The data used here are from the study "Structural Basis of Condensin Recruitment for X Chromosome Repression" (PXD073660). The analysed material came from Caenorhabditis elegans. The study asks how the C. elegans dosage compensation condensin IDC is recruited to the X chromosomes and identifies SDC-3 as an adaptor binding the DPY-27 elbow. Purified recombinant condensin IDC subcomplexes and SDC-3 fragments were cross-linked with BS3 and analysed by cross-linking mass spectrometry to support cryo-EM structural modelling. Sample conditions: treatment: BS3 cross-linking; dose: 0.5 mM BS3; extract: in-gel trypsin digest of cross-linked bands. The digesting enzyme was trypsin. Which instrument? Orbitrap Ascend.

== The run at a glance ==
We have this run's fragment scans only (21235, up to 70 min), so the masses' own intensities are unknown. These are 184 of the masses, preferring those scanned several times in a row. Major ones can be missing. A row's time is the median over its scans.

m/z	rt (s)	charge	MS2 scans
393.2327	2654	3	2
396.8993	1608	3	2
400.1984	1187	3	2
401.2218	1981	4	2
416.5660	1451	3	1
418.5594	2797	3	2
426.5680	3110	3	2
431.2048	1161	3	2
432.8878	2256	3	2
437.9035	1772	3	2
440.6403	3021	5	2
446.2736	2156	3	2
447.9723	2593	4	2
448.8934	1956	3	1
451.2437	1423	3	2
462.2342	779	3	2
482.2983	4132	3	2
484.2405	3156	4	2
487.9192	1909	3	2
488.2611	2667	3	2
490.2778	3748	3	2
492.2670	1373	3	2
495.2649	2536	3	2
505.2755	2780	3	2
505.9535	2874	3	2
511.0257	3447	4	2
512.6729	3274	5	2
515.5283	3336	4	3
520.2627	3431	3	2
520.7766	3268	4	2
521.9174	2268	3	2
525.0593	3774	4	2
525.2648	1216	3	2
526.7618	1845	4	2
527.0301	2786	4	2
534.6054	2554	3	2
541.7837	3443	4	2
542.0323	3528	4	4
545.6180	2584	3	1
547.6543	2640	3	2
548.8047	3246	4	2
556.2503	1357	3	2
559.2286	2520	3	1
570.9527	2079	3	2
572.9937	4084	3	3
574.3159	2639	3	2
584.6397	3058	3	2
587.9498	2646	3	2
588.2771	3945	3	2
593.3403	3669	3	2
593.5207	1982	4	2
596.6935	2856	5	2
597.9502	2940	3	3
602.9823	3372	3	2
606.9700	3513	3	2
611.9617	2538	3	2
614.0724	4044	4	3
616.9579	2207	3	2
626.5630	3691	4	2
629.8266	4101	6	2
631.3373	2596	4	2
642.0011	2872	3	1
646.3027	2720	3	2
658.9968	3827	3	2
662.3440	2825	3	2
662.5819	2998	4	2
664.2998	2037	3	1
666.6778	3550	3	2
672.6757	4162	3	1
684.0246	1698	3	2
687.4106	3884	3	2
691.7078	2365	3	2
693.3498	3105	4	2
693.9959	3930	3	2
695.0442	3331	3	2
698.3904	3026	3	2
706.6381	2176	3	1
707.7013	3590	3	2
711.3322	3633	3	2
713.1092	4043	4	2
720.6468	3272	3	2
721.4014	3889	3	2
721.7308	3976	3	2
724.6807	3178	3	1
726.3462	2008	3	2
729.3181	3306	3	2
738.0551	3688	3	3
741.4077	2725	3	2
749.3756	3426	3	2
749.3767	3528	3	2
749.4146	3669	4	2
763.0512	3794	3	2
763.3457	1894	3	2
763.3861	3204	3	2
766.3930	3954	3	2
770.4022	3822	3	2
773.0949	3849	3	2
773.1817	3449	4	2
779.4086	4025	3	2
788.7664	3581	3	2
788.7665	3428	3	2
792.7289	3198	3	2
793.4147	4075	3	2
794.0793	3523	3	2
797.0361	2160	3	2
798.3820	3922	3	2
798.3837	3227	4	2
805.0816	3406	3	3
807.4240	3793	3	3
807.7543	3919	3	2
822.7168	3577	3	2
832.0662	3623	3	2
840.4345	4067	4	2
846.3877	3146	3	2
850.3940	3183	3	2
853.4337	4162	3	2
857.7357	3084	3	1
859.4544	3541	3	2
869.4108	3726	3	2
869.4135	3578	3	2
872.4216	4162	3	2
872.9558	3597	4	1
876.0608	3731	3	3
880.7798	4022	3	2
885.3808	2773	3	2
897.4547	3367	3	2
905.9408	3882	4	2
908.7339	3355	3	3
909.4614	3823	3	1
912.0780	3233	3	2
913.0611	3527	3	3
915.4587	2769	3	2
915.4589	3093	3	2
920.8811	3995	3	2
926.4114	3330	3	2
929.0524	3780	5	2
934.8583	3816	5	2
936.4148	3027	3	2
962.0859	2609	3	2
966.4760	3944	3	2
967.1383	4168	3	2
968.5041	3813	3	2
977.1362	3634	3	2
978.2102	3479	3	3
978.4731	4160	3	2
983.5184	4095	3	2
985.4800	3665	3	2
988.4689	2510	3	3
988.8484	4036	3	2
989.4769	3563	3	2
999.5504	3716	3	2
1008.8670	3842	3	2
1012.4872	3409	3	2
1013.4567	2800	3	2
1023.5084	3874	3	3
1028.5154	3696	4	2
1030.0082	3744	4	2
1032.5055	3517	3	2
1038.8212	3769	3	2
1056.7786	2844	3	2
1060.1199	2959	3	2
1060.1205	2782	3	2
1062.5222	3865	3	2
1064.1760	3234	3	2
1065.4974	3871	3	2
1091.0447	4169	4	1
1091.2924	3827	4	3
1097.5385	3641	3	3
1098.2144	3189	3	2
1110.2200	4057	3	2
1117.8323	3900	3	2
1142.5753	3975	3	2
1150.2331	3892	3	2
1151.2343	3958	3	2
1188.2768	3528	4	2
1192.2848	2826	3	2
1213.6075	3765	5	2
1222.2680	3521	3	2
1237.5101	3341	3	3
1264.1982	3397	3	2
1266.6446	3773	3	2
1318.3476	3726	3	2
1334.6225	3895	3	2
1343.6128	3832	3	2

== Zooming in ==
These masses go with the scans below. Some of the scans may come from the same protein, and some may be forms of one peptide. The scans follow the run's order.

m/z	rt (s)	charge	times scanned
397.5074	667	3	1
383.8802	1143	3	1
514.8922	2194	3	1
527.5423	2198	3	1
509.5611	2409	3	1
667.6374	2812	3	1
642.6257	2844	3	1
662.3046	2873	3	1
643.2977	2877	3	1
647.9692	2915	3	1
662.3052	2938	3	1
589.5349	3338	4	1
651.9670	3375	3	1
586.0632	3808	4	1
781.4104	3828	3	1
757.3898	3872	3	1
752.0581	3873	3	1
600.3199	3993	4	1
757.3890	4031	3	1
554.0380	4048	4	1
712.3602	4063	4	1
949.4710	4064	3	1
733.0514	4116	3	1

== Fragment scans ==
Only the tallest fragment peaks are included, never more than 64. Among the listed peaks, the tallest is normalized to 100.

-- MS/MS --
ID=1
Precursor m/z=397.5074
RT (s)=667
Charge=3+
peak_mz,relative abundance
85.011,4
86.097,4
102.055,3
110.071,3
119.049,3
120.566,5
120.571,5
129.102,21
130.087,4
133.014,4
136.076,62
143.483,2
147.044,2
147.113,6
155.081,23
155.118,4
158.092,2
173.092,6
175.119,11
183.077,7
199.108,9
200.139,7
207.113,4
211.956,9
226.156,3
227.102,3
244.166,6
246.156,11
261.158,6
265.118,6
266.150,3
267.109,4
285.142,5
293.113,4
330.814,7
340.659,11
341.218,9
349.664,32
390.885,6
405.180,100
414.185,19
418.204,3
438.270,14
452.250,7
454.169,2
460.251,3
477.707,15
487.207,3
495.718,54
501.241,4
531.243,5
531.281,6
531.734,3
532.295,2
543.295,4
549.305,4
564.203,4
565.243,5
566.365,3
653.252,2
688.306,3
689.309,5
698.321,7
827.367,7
Match: EAYEEH[Carbamidomethyl]EAR (confidence 55%); EAYEEHE[Carbamidomethyl]AR (confidence 20%)
The peaks do not settle the modification site.
Source protein: Chromosome condensation protein dpy-27 (dpy-27, P48996), if the peptide is right
Annotation under the best match:
175.119  y1+
246.156  y2+
285.142  y4++
698.321  y5+
349.664  y5++
827.367  y6+
414.185  y6++
495.718  y7++
330.814  y7+++
158.092  y1-NH3+
340.659  y5-H2O++
405.180  y6-H2O++
487.207  y7-NH3++
183.077  b2-H2O+
102.055  a1+
173.092  a2+
265.118  internal YE-CO
293.113  internal YE
110.071  immonium H
136.076  immonium Y

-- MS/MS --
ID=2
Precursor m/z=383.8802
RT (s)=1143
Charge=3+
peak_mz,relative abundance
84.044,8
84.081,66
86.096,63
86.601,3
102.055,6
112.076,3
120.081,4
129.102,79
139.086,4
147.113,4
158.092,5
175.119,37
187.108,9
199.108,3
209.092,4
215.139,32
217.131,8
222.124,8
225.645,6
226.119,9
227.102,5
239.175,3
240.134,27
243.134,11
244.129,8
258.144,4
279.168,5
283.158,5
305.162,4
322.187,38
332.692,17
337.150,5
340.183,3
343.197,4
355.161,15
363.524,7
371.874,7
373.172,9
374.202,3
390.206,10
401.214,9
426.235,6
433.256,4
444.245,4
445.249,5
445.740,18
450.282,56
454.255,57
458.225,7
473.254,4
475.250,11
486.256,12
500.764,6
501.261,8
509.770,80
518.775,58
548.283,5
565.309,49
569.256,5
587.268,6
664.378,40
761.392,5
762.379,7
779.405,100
Match: LEKDVDKFR (confidence 99%)
Source protein: Chromosome condensation protein dpy-27 (dpy-27, P48996)
Annotation:
175.119  y1+
322.187  y2+
450.282  y3+
225.645  y3++
565.309  y4+
283.158  y4++
664.378  y5+
332.692  y5++
779.405  y6+
390.206  y6++
454.255  y7++
518.775  y8++
243.134  b2+
486.256  b4+
158.092  y1-NH3+
305.162  y2-NH3+
433.256  y3-NH3+
217.131  y3-NH3++
548.283  y4-NH3+
761.392  y6-H2O+
762.379  y6-NH3+
445.249  y7-H2O++
445.740  y7-NH3++
509.770  y8-H2O++
215.139  a2+
240.134  internal EK-H2O
244.129  internal KD
258.144  internal EK
343.197  internal KDV
355.161  internal EKD-H2O
373.172  internal EKD
458.225  internal KDVD
84.044  immonium E-H2O
84.081  immonium K-NH3
86.096  immonium L/I
102.055  immonium E
120.081  immonium F

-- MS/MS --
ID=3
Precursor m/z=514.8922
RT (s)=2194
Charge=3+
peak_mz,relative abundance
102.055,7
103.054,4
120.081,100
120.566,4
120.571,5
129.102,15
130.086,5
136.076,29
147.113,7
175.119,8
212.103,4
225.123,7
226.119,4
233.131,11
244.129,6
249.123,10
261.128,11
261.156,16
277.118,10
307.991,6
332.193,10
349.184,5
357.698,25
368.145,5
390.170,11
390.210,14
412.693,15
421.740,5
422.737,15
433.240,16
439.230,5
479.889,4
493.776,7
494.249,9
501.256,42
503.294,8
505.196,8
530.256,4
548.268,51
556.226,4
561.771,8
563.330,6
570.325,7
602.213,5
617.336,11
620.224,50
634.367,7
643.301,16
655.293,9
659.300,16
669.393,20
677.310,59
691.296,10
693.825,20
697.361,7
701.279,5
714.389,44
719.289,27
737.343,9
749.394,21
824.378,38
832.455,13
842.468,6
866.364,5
Match: M[Oxidation]LEDDVFEDTANK (confidence 99%)
Source protein: Chromosome condensation protein dpy-27 (dpy-27, P48996)
Annotation:
147.113  y1+
261.156  y2+
332.193  y3+
433.240  y4+
548.268  y5+
677.310  y6+
824.378  y7+
412.693  y7++
261.128  b2+
390.170  b3+
505.196  b4+
620.224  b5+
719.289  b6+
866.364  b7+
129.102  y1-H2O+
130.086  y1-NH3+
244.129  y2-NH3+
530.256  y5-H2O+
659.300  y6-H2O+
556.226  b5-CH4SO+
602.213  b5-H2O+
655.293  b6-CH4SO+
701.279  b6-H2O+
233.131  a2+
691.296  a6+
249.123  internal FE-CO
277.118  internal FE
102.055  immonium E
120.081  immonium F

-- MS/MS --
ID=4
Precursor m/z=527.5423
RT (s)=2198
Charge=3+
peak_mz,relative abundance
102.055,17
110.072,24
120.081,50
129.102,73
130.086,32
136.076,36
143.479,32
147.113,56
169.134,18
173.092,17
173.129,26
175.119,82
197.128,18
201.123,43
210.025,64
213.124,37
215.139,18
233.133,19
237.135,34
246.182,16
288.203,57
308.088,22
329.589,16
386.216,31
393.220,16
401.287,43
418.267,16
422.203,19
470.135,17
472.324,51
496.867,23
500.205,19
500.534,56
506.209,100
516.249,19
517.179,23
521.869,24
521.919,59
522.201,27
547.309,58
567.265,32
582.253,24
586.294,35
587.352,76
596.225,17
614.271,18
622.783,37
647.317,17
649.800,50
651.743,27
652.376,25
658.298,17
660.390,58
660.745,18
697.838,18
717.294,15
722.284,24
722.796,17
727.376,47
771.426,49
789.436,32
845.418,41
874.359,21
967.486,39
Match: M[Oxidation]LEDDVFEDTANK + a calcium ion in place of two protons (+37.947 Da) (site open) (confidence 30%)
Source protein: Chromosome condensation protein dpy-27 (dpy-27, P48996), if the peptide is right
Annotation:
147.113  y1+
596.225  y10++
660.745  y11++
717.294  y12++
129.102  y1-H2O+
130.086  y1-NH3+
651.743  y11-H2O++
197.128  b2-CH4SO+
233.133  a2+
506.209  prec-CH4SO+++
521.869  prec-NH3+++
102.055  immonium E
120.081  immonium F
522.201  prec-NH3+++ M+1

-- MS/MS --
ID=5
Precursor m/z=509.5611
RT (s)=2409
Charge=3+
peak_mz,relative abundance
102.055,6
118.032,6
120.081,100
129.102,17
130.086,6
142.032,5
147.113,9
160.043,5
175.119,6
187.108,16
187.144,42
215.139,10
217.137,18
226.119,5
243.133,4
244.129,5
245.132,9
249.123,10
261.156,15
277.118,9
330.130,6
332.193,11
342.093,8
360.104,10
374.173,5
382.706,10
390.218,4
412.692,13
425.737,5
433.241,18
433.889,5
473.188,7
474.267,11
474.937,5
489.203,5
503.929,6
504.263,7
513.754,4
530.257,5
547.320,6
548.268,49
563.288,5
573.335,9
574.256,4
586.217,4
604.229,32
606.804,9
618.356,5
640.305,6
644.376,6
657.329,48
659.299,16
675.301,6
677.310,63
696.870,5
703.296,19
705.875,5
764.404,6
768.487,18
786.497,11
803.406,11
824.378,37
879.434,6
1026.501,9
Compared with scan 3, the neutral mass is about 15.99 Da lighter. Recurring here: scan 3's y1+, y2+, y3+, y4+, y5+, y6+, y7+ and y7++. Shifted by that mass: that scan's b2+ to 245.132, b3+ to 374.173, b4+ to 489.203, b5+ to 604.229, b6+ to 703.296.
Match: MLEDDVFEDTANK (confidence 99%)
Source protein: Chromosome condensation protein dpy-27 (dpy-27, P48996)
Annotation:
147.113  y1+
261.156  y2+
332.193  y3+
433.241  y4+
548.268  y5+
677.310  y6+
824.378  y7+
412.692  y7++
245.132  b2+
374.173  b3+
489.203  b4+
604.229  b5+
703.296  b6+
129.102  y1-H2O+
130.086  y1-NH3+
244.129  y2-NH3+
530.257  y5-H2O+
659.299  y6-H2O+
586.217  b5-H2O+
217.137  a2+
675.301  a6+
215.139  internal LE-CO
243.133  internal LE
249.123  internal FE-CO
277.118  internal FE
330.130  internal DDV
342.093  internal EDD-H2O
360.104  internal EDD
473.188  internal LEDD
102.055  immonium E
120.081  immonium F

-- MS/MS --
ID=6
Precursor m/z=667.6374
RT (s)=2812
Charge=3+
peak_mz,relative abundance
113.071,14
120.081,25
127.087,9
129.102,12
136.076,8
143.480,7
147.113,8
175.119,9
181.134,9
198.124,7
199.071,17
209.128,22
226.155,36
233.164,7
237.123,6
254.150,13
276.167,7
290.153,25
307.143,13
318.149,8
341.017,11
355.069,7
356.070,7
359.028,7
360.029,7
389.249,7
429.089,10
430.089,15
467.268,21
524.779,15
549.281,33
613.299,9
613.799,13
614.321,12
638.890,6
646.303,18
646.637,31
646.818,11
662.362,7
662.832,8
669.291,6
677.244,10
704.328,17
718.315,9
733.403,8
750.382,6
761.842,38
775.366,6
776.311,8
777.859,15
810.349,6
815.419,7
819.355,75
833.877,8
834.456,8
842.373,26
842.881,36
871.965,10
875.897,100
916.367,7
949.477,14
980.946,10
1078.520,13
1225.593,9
Match: [Carbamidomethyl]-M[Oxidation]LEDDVFEDTANKIC[Carbamidomethyl]K (confidence 70%)
Source protein: Chromosome condensation protein dpy-27 (dpy-27, P48996), if the peptide is right
Annotation:
147.113  y1+
307.143  y2+
662.362  y5+
733.403  y6+
834.456  y7+
949.477  y8+
1078.520  y9+
1225.593  y10+
613.299  y10++
662.832  y11++
777.859  y13++
842.373  y14++
318.149  b2+
677.244  b5+
776.311  b6+
129.102  y1-H2O+
254.150  b2-CH4SO+
290.153  a2+
646.303  prec-CH4SO+++
120.081  immonium F
613.799  y10++ M+1
646.637  prec-CH4SO+++ M+1
842.881  y14++ M+1

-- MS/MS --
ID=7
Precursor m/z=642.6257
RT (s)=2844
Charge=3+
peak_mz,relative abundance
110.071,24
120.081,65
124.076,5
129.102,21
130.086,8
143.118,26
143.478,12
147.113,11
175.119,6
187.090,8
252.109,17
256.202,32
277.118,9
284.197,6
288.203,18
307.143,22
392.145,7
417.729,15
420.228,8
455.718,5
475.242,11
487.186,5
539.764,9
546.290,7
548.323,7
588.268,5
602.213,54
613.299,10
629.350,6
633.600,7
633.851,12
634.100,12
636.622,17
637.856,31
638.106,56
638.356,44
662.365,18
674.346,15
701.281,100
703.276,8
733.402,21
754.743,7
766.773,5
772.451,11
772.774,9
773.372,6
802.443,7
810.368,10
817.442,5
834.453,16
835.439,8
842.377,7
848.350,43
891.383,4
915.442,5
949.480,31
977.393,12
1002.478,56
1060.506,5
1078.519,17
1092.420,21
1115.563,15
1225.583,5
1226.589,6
Match: M[Oxidation]LED[Dehydrated]DVFEDTANKIC[Carbamidomethyl]K (confidence 40%); M[Oxidation]LE[Dehydrated]DDVFEDTANKIC[Carbamidomethyl]K (confidence 30%); M[Oxidation]LEDD[Dehydrated]VFEDTANKIC[Carbamidomethyl]K (confidence 15%)
The peaks do not settle the modification site.
Source protein: Chromosome condensation protein dpy-27 (dpy-27, P48996)
Annotation under the best match:
147.113  y1+
307.143  y2+
420.228  y3+
548.323  y4+
662.365  y5+
733.402  y6+
834.453  y7+
417.729  y7++
949.480  y8+
475.242  y8++
1078.519  y9+
539.764  y9++
1225.583  y10+
613.299  y10++
487.186  b4+
602.213  b5+
701.281  b6+
848.350  b7+
977.393  b8+
1092.420  b9+
810.368  b14++
129.102  y1-H2O+
130.086  y1-NH3+
1060.506  y9-H2O+
636.622  prec-H2O+++
277.118  internal FE
392.145  internal FED
120.081  immonium F
1226.589  y10+ M+1

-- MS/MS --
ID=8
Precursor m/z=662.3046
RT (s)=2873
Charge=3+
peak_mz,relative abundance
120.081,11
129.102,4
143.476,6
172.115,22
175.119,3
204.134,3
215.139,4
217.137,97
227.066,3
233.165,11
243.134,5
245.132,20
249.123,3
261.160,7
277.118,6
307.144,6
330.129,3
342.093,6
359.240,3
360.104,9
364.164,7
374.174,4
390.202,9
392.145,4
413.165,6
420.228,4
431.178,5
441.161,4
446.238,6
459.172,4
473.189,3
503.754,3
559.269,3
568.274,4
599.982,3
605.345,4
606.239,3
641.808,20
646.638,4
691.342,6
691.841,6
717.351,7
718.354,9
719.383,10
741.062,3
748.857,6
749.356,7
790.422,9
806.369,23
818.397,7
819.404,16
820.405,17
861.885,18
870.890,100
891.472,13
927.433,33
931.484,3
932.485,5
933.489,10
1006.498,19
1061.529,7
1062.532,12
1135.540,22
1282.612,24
Against scan 5, this peptide measures about 458.23 Da heavier. Recurring here: scan 5's b2+ and b3+. Shifted by that mass: that scan's y1+ to 605.345 (y4+ here), y2+ to 719.383 (y5+ here), y3+ to 790.422 (y6+ here), y4+ to 891.472 (y7+ here), y5+ to 1006.498 (y8+ here).
Match: MLEDDVFEDTANK[Carbamidomethyl]IC[Carbamidomethyl]K (confidence 75%)
Source protein: Chromosome condensation protein dpy-27 (dpy-27, P48996), if the peptide is right
Annotation:
307.144  y2+
420.228  y3+
605.345  y4+
719.383  y5+
790.422  y6+
891.472  y7+
446.238  y7++
1006.498  y8+
503.754  y8++
1135.540  y9+
568.274  y9++
1282.612  y10+
641.808  y10++
691.342  y11++
748.857  y12++
806.369  y13++
870.890  y14++
927.433  y15++
245.132  b2+
374.174  b3+
129.102  y1-H2O+
559.269  y9-H2O++
861.885  y14-H2O++
217.137  a2+
215.139  internal LE-CO
243.134  internal LE
249.123  internal FE-CO
277.118  internal FE
330.129  internal DDV
342.093  internal EDD-H2O
360.104  internal EDD
392.145  internal FED
459.172  internal EDDV
473.189  internal LEDD
120.081  immonium F
691.841  y11++ M+1
749.356  y12++ M+1

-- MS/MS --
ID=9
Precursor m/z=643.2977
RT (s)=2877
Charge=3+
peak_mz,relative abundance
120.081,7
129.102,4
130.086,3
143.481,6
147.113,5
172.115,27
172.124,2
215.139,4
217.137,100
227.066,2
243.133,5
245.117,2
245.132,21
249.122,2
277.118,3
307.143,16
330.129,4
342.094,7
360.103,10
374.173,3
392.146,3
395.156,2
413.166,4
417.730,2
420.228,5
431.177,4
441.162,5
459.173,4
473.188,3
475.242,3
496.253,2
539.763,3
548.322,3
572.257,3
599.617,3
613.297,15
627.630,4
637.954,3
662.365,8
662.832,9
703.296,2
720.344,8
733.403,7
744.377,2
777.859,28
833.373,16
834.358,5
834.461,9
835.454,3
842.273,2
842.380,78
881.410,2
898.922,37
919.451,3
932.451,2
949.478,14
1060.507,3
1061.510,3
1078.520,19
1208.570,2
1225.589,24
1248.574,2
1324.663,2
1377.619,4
Relative to scan 5, this peptide measures about 401.21 Da heavier. Recurring here: scan 5's b2+, b3+, b6+ and y1+. Moved by the same mass: scan 5's y2+ to 662.365 (y5+ here), y3+ to 733.403 (y6+ here), y5+ to 949.478 (y8+ here), y6+ to 1078.520 (y9+ here), y7+ to 1225.589 (y10+ here).
Match: MLEDDVFEDTANKIC[Carbamidomethyl]K (confidence 99%)
Source protein: Chromosome condensation protein dpy-27 (dpy-27, P48996)
Annotation:
147.113  y1+
307.143  y2+
420.228  y3+
548.322  y4+
662.365  y5+
733.403  y6+
417.730  y7++
949.478  y8+
475.242  y8++
1078.520  y9+
539.763  y9++
1225.589  y10+
613.297  y10++
1324.663  y11+
662.832  y11++
720.344  y12++
777.859  y13++
842.380  y14++
898.922  y15++
599.617  y15+++
245.132  b2+
374.173  b3+
703.296  b6+
129.102  y1-H2O+
130.086  y1-NH3+
932.451  y8-NH3+
1060.507  y9-H2O+
1208.570  y10-NH3+
833.373  y14-H2O++
217.137  a2+
215.139  internal LE-CO
243.133  internal LE
249.122  internal FE-CO
277.118  internal FE
330.129  internal DDV
342.094  internal EDD-H2O
360.103  internal EDD
392.146  internal FED
459.173  internal EDDV
473.188  internal LEDD
120.081  immonium F
1061.510  y9-H2O+ M+1

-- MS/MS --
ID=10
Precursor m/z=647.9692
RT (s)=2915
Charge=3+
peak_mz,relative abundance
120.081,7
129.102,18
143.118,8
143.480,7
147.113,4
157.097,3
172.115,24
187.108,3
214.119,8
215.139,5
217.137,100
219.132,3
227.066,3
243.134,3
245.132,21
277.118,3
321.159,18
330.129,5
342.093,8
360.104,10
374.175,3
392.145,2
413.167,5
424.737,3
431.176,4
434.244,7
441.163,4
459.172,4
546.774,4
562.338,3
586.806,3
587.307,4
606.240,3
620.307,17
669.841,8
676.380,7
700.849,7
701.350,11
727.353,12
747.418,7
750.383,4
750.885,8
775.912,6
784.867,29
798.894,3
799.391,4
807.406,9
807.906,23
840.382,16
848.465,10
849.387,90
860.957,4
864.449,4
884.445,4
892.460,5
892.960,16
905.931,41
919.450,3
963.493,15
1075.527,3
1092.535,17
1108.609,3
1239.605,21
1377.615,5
Compared with scan 9, the neutral mass is about 14.01 Da heavier. Recurring here: that scan's b2+, b3+ and y1+. Moved by the same mass: scan 9's y2+ to 321.159, y3+ to 434.244, y4+ to 562.338, y5+ to 676.380, y6+ to 747.418.
Match: MLEDDVFEDTANKIC[Propionamide]K (confidence 90%)
Source protein: Chromosome condensation protein dpy-27 (dpy-27, P48996)
Annotation:
147.113  y1+
321.159  y2+
434.244  y3+
562.338  y4+
676.380  y5+
747.418  y6+
848.465  y7+
424.737  y7++
963.493  y8+
1092.535  y9+
546.774  y9++
1239.605  y10+
620.307  y10++
669.841  y11++
727.353  y12++
784.867  y13++
849.387  y14++
905.931  y15++
245.132  b2+
374.175  b3+
129.102  y1-H2O+
840.382  y14-H2O++
217.137  a2+
215.139  internal LE-CO
243.134  internal LE
277.118  internal FE
330.129  internal DDV
342.093  internal EDD-H2O
360.104  internal EDD
392.145  internal FED
459.172  internal EDDV
120.081  immonium F

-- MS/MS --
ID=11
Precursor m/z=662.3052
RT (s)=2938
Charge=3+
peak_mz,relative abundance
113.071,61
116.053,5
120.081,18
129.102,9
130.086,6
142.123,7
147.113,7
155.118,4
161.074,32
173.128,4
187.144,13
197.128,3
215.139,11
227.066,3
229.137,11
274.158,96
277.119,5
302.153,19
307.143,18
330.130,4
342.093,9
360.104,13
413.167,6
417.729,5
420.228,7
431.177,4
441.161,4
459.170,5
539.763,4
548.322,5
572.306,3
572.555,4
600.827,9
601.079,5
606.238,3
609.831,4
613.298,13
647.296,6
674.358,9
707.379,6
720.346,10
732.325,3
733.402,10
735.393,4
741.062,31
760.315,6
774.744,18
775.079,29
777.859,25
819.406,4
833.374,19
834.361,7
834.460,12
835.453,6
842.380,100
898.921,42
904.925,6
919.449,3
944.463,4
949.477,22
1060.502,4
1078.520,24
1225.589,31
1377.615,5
Compared with scan 9, the neutral mass is about 57.02 Da heavier. The peaks in common include scan 9's y9+, y9++, y10+, y10++, y12++, y13++, y14++ and y15++. Moved by the same mass: scan 9's b2+ to 302.153, b6+ to 760.315.
Match: [Carbamidomethyl]-MLEDDVFEDTANKIC[Carbamidomethyl]K (confidence 75%); M[Carbamidomethyl]LEDDVFEDTANKIC[Carbamidomethyl]K (confidence 15%)
The peaks do not settle the modification site.
Source protein: Chromosome condensation protein dpy-27 (dpy-27, P48996)
Annotation under the best match:
147.113  y1+
307.143  y2+
420.228  y3+
548.322  y4+
733.402  y6+
417.729  y7++
949.477  y8+
1078.520  y9+
539.763  y9++
1225.589  y10+
613.298  y10++
720.346  y12++
777.859  y13++
842.380  y14++
898.921  y15++
302.153  b2+
760.315  b6+
129.102  y1-H2O+
130.086  y1-NH3+
1060.502  y9-H2O+
833.374  y14-H2O++
161.074  a1+
274.158  a2+
732.325  a6+
277.119  internal FE
330.130  internal DDV
342.093  internal EDD-H2O
360.104  internal EDD
459.170  internal EDDV
120.081  immonium F

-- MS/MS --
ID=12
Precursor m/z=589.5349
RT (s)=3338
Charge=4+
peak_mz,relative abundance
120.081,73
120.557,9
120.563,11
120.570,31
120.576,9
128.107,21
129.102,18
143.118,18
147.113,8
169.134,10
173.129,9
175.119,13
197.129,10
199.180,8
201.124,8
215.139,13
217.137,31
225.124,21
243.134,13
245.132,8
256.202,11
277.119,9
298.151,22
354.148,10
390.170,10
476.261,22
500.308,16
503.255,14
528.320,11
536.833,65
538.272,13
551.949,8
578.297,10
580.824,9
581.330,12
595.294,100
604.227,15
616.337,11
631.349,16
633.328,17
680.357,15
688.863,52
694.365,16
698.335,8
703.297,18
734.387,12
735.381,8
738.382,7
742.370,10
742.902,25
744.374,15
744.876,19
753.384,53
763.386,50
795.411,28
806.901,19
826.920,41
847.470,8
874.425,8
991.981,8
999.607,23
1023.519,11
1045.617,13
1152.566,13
Against scan 9, this peptide measures about 427.24 Da heavier. Shared peaks include that scan's b2+, b6+ and y1+. Shifted by that mass, divided by the ion's charge: that scan's y2+ to 734.387 (y5+ here), y3+ to 847.470 (y6+ here), y7++ to 631.349 (y10++ here), y8++ to 688.863 (y11++ here), y9++ to 753.384 (y12++ here).
Match: MLEDDVFEDTANKIC[Carbamidomethyl]K[Carbamidomethyl]LEK (confidence 50%); MLEDDVFEDTANKIC[Carbamidomethyl]KLE[Carbamidomethyl]K (confidence 20%)
The peaks do not settle the modification site.
Source protein: Chromosome condensation protein dpy-27 (dpy-27, P48996), if the peptide is right
Annotation under the best match:
147.113  y1+
734.387  y5+
847.470  y6+
580.824  y9++
631.349  y10++
688.863  y11++
753.384  y12++
826.920  y13++
245.132  b2+
604.227  b5+
703.297  b6+
129.102  y1-H2O+
680.357  y11-NH3++
744.374  y12-H2O++
744.876  y12-NH3++
217.137  a2+
120.081  immonium F
581.330  y9++ M+1

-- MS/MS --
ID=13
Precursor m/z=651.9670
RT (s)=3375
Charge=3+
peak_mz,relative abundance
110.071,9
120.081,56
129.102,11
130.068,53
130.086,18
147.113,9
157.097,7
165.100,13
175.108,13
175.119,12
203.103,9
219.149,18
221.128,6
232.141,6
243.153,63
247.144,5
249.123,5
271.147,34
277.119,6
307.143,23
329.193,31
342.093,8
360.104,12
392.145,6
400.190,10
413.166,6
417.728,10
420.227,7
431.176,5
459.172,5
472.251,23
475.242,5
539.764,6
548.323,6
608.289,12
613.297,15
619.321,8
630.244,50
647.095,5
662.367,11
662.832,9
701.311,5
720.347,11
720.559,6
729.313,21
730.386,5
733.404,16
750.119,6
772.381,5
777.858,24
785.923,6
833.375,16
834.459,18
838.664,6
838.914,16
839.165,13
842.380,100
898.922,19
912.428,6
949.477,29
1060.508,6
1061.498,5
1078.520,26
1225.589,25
Against scan 9, the neutral mass is about 26.01 Da heavier. The peaks in common include scan 9's y9++, y10+, y10++, y11++, y12++, y13++, y14++ and y15++. Shifted by that mass: that scan's b2+ to 271.147, b3+ to 400.190, b6+ to 729.313.
Match: [Delta:H(2)C(2)]-MLEDDVFEDTANKIC[Carbamidomethyl]K (confidence 85%)
Source protein: Chromosome condensation protein dpy-27 (dpy-27, P48996)
Annotation:
147.113  y1+
307.143  y2+
420.227  y3+
548.323  y4+
662.367  y5+
733.404  y6+
417.728  y7++
949.477  y8+
475.242  y8++
1078.520  y9+
539.764  y9++
1225.589  y10+
613.297  y10++
662.832  y11++
720.347  y12++
777.858  y13++
842.380  y14++
898.922  y15++
271.147  b2+
400.190  b3+
630.244  b5+
729.313  b6+
129.102  y1-H2O+
130.086  y1-NH3+
1060.508  y9-H2O+
1061.498  y9-NH3+
833.375  y14-H2O++
130.068  a1+
243.153  a2+
219.149  internal VF-CO
247.144  internal VF
249.123  internal FE-CO
277.119  internal FE
342.093  internal EDD-H2O
360.104  internal EDD
392.145  internal FED
459.172  internal EDDV
120.081  immonium F

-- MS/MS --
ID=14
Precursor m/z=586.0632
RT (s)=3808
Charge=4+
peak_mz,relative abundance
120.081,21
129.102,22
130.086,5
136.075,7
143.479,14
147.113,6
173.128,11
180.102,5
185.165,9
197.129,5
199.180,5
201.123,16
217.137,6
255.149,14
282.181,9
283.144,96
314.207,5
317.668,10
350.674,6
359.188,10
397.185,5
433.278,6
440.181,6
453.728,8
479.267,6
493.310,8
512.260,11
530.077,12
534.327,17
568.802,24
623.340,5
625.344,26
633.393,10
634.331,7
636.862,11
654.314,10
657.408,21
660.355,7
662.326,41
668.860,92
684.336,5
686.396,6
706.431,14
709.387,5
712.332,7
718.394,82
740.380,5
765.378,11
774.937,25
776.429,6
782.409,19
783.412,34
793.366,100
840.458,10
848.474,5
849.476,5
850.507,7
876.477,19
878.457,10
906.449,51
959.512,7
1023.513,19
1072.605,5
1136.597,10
Match: GVRDYAMIVSLLM[Oxidation]NEVTSAKK (confidence 99%)
Source protein: Chromosome condensation protein dpy-27 (dpy-27, P48996)
Annotation:
147.113  y1+
433.278  y4+
534.327  y5+
633.393  y6+
876.477  y8+
1023.513  y9+
512.260  y9++
1136.597  y10+
568.802  y10++
625.344  y11++
668.860  y12++
718.394  y13++
479.267  y13+++
774.937  y14++
840.458  y15++
662.326  b6+
793.366  b7+
397.185  b7++
906.449  b8+
453.728  b8++
130.086  y1-NH3+
959.512  y9-CH4SO+
1072.605  y10-CH4SO+
636.862  y12-CH4SO++
686.396  y13-CH4SO++
709.387  y13-H2O++
129.102  a2+
634.331  a6+
878.457  a8+
173.128  internal SL-CO
201.123  internal SL
314.207  internal SLL
136.075  immonium Y

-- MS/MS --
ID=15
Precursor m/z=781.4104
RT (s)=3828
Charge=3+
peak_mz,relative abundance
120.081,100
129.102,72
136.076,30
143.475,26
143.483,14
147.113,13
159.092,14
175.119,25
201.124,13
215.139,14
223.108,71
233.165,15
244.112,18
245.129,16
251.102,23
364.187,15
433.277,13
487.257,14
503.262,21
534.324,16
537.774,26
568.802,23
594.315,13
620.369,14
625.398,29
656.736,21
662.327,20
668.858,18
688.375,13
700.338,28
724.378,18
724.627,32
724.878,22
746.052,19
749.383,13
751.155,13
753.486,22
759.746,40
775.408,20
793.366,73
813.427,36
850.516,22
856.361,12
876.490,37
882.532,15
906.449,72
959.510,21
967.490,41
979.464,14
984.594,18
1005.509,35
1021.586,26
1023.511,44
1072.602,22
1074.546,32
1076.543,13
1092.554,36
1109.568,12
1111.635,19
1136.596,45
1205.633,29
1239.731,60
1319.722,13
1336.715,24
Match: GVRDYAMIVSLLM[Oxidation]NEVTSAKK selected as M+1 (confidence 90%)
Source protein: Chromosome condensation protein dpy-27 (dpy-27, P48996)
Annotation:
147.113  y1+
433.277  y4+
534.324  y5+
1023.511  y9+
1136.596  y10+
568.802  y10++
1336.715  y12+
668.858  y12++
662.327  b6+
793.366  b7+
906.449  b8+
1005.509  b9+
503.262  b9++
1092.554  b10+
1205.633  b11+
959.510  y9-CH4SO+
1072.602  y10-CH4SO+
1074.546  b10-H2O+
537.774  b10-H2O++
594.315  b11-H2O++
724.378  b13-H2O++
129.102  a2+
759.746  prec-CH4SO+++
775.408  prec-NH3+++
201.124  internal SL
136.076  immonium Y
724.878  b13-H2O++ M+1

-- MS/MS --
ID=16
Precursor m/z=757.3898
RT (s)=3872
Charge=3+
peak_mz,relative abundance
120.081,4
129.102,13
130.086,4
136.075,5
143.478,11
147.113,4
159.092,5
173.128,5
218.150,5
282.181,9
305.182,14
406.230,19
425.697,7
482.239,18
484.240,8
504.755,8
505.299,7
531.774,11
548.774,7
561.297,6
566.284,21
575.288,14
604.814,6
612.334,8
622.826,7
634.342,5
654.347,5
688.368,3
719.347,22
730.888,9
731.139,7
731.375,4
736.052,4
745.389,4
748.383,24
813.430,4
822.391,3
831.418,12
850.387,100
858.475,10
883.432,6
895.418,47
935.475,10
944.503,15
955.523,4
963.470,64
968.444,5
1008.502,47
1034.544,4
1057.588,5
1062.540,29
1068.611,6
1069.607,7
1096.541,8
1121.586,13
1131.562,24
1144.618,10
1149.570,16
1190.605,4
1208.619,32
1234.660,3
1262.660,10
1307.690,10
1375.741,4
Match: GVRD[Carbamidomethyl]YAMIVSLLM[Oxidation]NEVTSAK (confidence 45%); [Carbamidomethyl]-GVRDYAMIVSLLM[Oxidation]NEVTSAK (confidence 5%)
The peaks do not settle the modification site.
Source protein: Chromosome condensation protein dpy-27 (dpy-27, P48996), if the peptide is right
Annotation under the best match:
147.113  y1+
218.150  y2+
305.182  y3+
406.230  y4+
505.299  y5+
634.342  y6+
748.383  y7+
895.418  y8+
1008.502  y9+
504.755  y9++
1121.586  y10+
561.297  y10++
1208.619  y11+
604.814  y11++
1307.690  y12+
654.347  y12++
719.347  b6+
850.387  b7+
425.697  b7++
963.470  b8+
482.239  b8++
1062.540  b9+
531.774  b9++
1149.570  b10+
575.288  b10++
1262.660  b11+
1375.741  b12+
688.368  b12++
883.432  b15++
130.086  y1-NH3+
831.418  y8-CH4SO+
944.503  y9-CH4SO+
1057.588  y10-CH4SO+
1144.618  y11-CH4SO+
1190.605  y11-H2O+
1131.562  b10-H2O+
566.284  b10-H2O++
622.826  b11-H2O++
129.102  a2+
822.391  a7+
935.475  a8+
1034.544  a9+
1234.660  a11+
736.052  prec-CH4SO+++
136.075  immonium Y

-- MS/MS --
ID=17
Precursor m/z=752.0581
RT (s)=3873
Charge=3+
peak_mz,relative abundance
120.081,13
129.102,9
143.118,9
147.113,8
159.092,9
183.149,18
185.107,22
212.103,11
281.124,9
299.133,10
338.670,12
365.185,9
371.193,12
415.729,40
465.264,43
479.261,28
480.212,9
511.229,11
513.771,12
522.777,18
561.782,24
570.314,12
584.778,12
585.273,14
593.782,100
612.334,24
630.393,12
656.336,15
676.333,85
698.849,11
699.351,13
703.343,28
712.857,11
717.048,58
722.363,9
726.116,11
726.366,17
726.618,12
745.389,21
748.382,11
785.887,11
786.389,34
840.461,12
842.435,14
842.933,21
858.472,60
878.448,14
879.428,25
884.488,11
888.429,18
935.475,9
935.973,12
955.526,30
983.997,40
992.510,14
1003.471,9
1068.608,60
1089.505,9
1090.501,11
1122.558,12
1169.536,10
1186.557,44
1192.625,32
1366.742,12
Match: GVRDYAM[Carbamidomethyl]IVSLLMNEVTSAK (confidence 25%); GVRD[Carbamidomethyl]YAMIVSLLMNEVTSAK (confidence 10%); [Carbamidomethyl]-GVRDYAMIVSLLMNEVTSAK (confidence 5%)
The peaks do not settle the modification site.
Source protein: Chromosome condensation protein dpy-27 (dpy-27, P48996), if the peptide is right
Annotation under the best match:
147.113  y1+
748.382  y7+
879.428  y8+
992.510  y9+
1192.625  y11+
129.102  a2+

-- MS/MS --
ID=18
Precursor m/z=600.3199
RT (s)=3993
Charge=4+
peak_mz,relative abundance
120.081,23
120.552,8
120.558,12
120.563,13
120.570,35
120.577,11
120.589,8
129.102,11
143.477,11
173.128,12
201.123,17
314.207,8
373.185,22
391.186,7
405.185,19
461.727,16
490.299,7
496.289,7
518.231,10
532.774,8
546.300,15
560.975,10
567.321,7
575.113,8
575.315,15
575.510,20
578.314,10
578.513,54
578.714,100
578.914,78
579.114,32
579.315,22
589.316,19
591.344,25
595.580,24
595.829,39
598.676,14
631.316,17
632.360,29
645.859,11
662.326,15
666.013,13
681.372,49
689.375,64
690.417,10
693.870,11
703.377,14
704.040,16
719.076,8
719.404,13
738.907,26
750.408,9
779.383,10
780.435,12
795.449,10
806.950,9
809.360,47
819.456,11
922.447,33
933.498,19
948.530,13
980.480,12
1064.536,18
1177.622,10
Compared with scan 14, this peptide measures about 57.03 Da heavier. The peaks in common include that scan's b6+. Shifted by that mass: scan 14's y4+ to 490.299, y5+ to 591.344, y6+ to 690.417, y8+ to 933.498.
Match: GVRDYAM[Oxidation]IVSLLMNEVTSAK[Carbamidomethyl]K (confidence 70%)
Source protein: Chromosome condensation protein dpy-27 (dpy-27, P48996), if the peptide is right
Annotation:
490.299  y4+
591.344  y5+
690.417  y6+
819.456  y7+
933.498  y8+
1064.536  y9+
532.774  y9++
1177.622  y10+
589.316  y10++
645.859  y11++
689.375  y12++
738.907  y13++
795.449  y14++
662.326  b6+
809.360  b7+
405.185  b7++
922.447  b8+
461.727  b8++
129.102  a2+
314.207  internal SLL

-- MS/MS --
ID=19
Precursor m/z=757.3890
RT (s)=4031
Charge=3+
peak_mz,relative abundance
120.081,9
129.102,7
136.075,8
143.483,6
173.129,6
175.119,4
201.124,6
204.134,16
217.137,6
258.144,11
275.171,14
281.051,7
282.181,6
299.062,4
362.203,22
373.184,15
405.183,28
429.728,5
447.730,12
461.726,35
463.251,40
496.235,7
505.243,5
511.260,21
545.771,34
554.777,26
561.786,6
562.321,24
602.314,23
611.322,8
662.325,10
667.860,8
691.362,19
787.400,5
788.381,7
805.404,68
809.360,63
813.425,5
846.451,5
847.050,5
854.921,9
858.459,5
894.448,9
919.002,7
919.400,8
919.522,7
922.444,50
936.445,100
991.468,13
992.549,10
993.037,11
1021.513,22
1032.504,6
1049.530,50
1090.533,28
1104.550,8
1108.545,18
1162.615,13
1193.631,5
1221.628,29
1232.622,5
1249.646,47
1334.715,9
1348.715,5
Match: no confident match

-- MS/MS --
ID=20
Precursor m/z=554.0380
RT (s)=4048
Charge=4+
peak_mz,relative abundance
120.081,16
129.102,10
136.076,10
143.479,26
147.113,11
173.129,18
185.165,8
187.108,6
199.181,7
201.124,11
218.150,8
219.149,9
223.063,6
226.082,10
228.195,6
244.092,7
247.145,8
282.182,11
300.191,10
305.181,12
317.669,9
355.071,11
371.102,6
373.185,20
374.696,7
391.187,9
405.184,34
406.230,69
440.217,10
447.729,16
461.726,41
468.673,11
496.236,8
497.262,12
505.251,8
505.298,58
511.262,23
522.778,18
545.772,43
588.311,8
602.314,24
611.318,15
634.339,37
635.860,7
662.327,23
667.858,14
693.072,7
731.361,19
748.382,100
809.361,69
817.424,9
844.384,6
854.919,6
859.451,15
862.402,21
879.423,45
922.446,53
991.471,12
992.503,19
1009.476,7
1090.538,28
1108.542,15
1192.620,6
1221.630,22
Against scan 14, this peptide measures about 128.10 Da lighter. Recurring here: scan 14's b6+ and y1+. Shifted by that mass: scan 14's y4+ to 305.181 (y3+ here), y5+ to 406.230 (y4+ here), y6+ to 505.298 (y5+ here), y8+ to 748.382 (y7+ here).
Match: GVRDYAM[Oxidation]IVSLLMNEVTSAK (confidence 99%)
Source protein: Chromosome condensation protein dpy-27 (dpy-27, P48996)
Annotation:
147.113  y1+
218.150  y2+
305.181  y3+
406.230  y4+
505.298  y5+
634.339  y6+
748.382  y7+
374.696  y7++
879.423  y8+
440.217  y8++
992.503  y9+
1192.620  y11+
662.327  b6+
809.361  b7+
405.184  b7++
922.446  b8+
461.726  b8++
511.262  b9++
1108.542  b10+
1221.630  b11+
611.318  b11++
667.858  b12++
854.919  b15++
201.124  y2-NH3+
731.361  y7-NH3+
862.402  y8-NH3+
1090.538  b10-H2O+
545.772  b10-H2O++
602.314  b11-H2O++
129.102  a2+
187.108  internal VS
226.082  internal NE-H2O
244.092  internal NE
282.182  internal IVS-H2O
300.191  internal IVS
136.076  immonium Y

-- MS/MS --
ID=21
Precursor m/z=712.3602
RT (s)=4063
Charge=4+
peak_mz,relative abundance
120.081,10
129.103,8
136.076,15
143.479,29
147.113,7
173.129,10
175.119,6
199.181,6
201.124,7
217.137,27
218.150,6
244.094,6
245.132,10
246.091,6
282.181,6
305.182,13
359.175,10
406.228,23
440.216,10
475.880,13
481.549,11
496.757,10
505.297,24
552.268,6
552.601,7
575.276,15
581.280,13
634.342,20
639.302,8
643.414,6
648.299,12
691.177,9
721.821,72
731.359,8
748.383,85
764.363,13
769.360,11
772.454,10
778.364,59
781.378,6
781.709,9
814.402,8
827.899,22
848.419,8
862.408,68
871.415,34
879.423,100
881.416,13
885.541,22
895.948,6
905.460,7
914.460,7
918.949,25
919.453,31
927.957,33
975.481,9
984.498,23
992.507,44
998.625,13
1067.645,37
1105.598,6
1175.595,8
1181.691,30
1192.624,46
Against scan 20, the neutral mass is about 633.29 Da heavier. Recurring here: scan 20's y4+, y5+, y6+, y7+, y8+, y8++, y9+ and y11+. Shifted by that mass, divided by the ion's charge: scan 20's b7++ to 721.821 (b12++ here), b8++ to 778.364 (b13++ here), b9++ to 827.899 (b14++ here), b11++ to 927.957 (b16++ here), b12++ to 984.498 (b17++ here).
Match: EFDNKGVRDYAM[Oxidation]IVSLLMNEVTSAK (confidence 99%)
Source protein: Chromosome condensation protein dpy-27 (dpy-27, P48996)
Annotation:
147.113  y1+
218.150  y2+
305.182  y3+
406.228  y4+
505.297  y5+
634.342  y6+
748.383  y7+
879.423  y8+
440.216  y8++
992.507  y9+
496.757  y9++
1105.598  y10+
1192.624  y11+
648.299  b11++
721.821  b12++
481.549  b12+++
778.364  b13++
827.899  b14++
552.268  b14+++
871.415  b15++
581.280  b15+++
927.957  b16++
984.498  b17++
781.378  b20+++
814.402  b21+++
129.103  y1-H2O+
201.124  y2-NH3+
731.359  y7-NH3+
975.481  y9-NH3+
1175.595  y11-NH3+
639.302  b11-H2O++
769.360  b13-H2O++
918.949  b16-H2O++
217.137  internal LM-CO
244.094  internal NE
245.132  internal LM
246.091  internal MN
359.175  internal LMN
120.081  immonium F
136.076  immonium Y
552.601  b14+++ M+1
781.709  b20+++ M+1
919.453  b16-H2O++ M+1

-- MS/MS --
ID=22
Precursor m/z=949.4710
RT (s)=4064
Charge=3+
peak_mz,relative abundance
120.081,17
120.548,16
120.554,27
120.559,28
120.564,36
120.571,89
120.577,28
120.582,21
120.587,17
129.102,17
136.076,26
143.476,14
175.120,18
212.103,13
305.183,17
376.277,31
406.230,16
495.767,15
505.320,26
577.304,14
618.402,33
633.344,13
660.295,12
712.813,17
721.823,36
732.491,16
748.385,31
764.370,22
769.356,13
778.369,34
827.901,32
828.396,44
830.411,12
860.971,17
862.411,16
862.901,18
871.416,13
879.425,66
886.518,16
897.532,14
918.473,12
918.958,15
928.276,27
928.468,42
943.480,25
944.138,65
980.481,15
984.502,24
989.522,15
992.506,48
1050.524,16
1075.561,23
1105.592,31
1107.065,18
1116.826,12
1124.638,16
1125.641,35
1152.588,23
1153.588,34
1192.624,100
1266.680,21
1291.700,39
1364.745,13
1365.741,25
The same neutral mass as scan 21, in a different charge state and at about the same time. The peaks in common include scan 21's b17++, y3+, y4+, y7+, y8+, y9+, y10+ and y11+.
Match: EFDNKGVRDYAM[Oxidation]IVSLLMNEVTSAK (confidence 90%)
Source protein: Chromosome condensation protein dpy-27 (dpy-27, P48996)
Annotation:
305.183  y3+
406.230  y4+
748.385  y7+
879.425  y8+
992.506  y9+
1105.592  y10+
1192.624  y11+
1291.700  y12+
1107.065  y20++
721.823  b12++
778.369  b13++
827.901  b14++
871.416  b15++
984.502  b17++
129.102  y1-H2O+
928.468  b8-H2O+
712.813  b12-H2O++
769.356  b13-H2O++
862.901  b15-NH3++
918.958  b16-H2O++
943.480  prec-H2O+++
120.081  immonium F
136.076  immonium Y
828.396  b14++ M+1

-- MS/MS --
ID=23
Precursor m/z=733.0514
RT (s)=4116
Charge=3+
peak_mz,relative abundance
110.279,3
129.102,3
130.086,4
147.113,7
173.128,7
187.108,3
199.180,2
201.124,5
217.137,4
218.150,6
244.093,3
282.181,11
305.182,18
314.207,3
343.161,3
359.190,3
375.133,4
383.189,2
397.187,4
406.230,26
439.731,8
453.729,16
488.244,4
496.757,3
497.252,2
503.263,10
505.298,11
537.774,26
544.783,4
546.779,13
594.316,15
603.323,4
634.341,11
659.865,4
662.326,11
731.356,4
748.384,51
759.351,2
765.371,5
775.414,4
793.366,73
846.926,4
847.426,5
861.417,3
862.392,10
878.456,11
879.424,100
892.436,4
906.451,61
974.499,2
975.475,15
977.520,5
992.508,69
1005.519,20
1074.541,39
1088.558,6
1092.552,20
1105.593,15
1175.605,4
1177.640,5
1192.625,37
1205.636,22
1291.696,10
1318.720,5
Against scan 20, this peptide measures about 15.99 Da lighter. Recurring here: scan 20's y3+, y4+, y5+, y6+, y7+, y8+, y9+ and y11+. Shifted by that mass, divided by the ion's charge: scan 20's b7+ to 793.366, b7++ to 397.187, b8+ to 906.451, b8++ to 453.729, b9++ to 503.263.
Match: GVRDYAMIVSLLMNEVTSAK (confidence 99%)
Source protein: Chromosome condensation protein dpy-27 (dpy-27, P48996)
Annotation:
147.113  y1+
218.150  y2+
305.182  y3+
406.230  y4+
505.298  y5+
634.341  y6+
748.384  y7+
879.424  y8+
992.508  y9+
496.757  y9++
1105.593  y10+
1192.625  y11+
1291.696  y12+
662.326  b6+
793.366  b7+
397.187  b7++
906.451  b8+
453.729  b8++
1005.519  b9+
503.263  b9++
1092.552  b10+
546.779  b10++
1205.636  b11+
603.323  b11++
1318.720  b12+
659.865  b12++
846.926  b15++
130.086  y1-NH3+
201.124  y2-NH3+
731.356  y7-NH3+
861.417  y8-H2O+
862.392  y8-NH3+
974.499  y9-H2O+
975.475  y9-NH3+
488.244  y9-NH3++
1088.558  y10-NH3+
544.783  y10-NH3++
1175.605  y11-NH3+
1074.541  b10-H2O+
537.774  b10-H2O++
594.316  b11-H2O++
129.102  a2+
765.371  a7+
878.456  a8+
977.520  a9+
1177.640  a11+
187.108  internal VS
244.093  internal NE
314.207  internal SLL
343.161  internal NEV
359.190  internal VTSA
375.133  internal MNE
847.426  b15++ M+1

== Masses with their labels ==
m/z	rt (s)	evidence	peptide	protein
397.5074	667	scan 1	EAYEEH[Carbamidomethyl]EAR (uncertain)	dpy-27, if the peptide is right
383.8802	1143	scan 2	LEKDVDKFR	dpy-27
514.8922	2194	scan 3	M[Oxidation]LEDDVFEDTANK	dpy-27
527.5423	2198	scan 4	M[Oxidation]LEDDVFEDTANK + a calcium ion in place of two protons (+37.947 Da) (site open) (only a guess)	dpy-27, if the peptide is right
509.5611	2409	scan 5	MLEDDVFEDTANK	dpy-27
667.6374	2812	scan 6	[Carbamidomethyl]-M[Oxidation]LEDDVFEDTANKIC[Carbamidomethyl]K (uncertain)	dpy-27, if the peptide is right
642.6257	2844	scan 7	M[Oxidation]LED[Dehydrated]DVFEDTANKIC[Carbamidomethyl]K (site uncertain)	dpy-27
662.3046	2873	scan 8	MLEDDVFEDTANK[Carbamidomethyl]IC[Carbamidomethyl]K (uncertain)	dpy-27, if the peptide is right
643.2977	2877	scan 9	MLEDDVFEDTANKIC[Carbamidomethyl]K	dpy-27
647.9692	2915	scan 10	MLEDDVFEDTANKIC[Propionamide]K	dpy-27
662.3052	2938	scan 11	[Carbamidomethyl]-MLEDDVFEDTANKIC[Carbamidomethyl]K (site uncertain)	dpy-27
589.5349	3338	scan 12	MLEDDVFEDTANKIC[Carbamidomethyl]K[Carbamidomethyl]LEK (uncertain)	dpy-27, if the peptide is right
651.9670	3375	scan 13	[Delta:H(2)C(2)]-MLEDDVFEDTANKIC[Carbamidomethyl]K	dpy-27
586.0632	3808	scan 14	GVRDYAMIVSLLM[Oxidation]NEVTSAKK	dpy-27
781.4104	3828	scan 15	GVRDYAMIVSLLM[Oxidation]NEVTSAKK selected as M+1	dpy-27
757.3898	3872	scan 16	GVRD[Carbamidomethyl]YAMIVSLLM[Oxidation]NEVTSAK (only a guess)	dpy-27, if the peptide is right
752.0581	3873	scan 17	GVRDYAM[Carbamidomethyl]IVSLLMNEVTSAK (only a guess)	dpy-27, if the peptide is right
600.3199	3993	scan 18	GVRDYAM[Oxidation]IVSLLMNEVTSAK[Carbamidomethyl]K (uncertain)	dpy-27, if the peptide is right
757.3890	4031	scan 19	not assigned	-
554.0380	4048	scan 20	GVRDYAM[Oxidation]IVSLLMNEVTSAK	dpy-27
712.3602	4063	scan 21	EFDNKGVRDYAM[Oxidation]IVSLLMNEVTSAK	dpy-27
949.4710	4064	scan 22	EFDNKGVRDYAM[Oxidation]IVSLLMNEVTSAK	dpy-27
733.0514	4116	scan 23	GVRDYAMIVSLLMNEVTSAK	dpy-27

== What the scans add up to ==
- Scans 2, 3, 5, 7, 9, 10, 11, 13, 14, 15, 20, 21, 22 and 23: 6 peptides of Chromosome condensation protein dpy-27 (dpy-27, P48996). These scans cover residues 1112-1136 and 1138-1163 of its 1469 residues. Scans 1, 4, 6, 8, 12, 16, 17 and 18 may belong here too.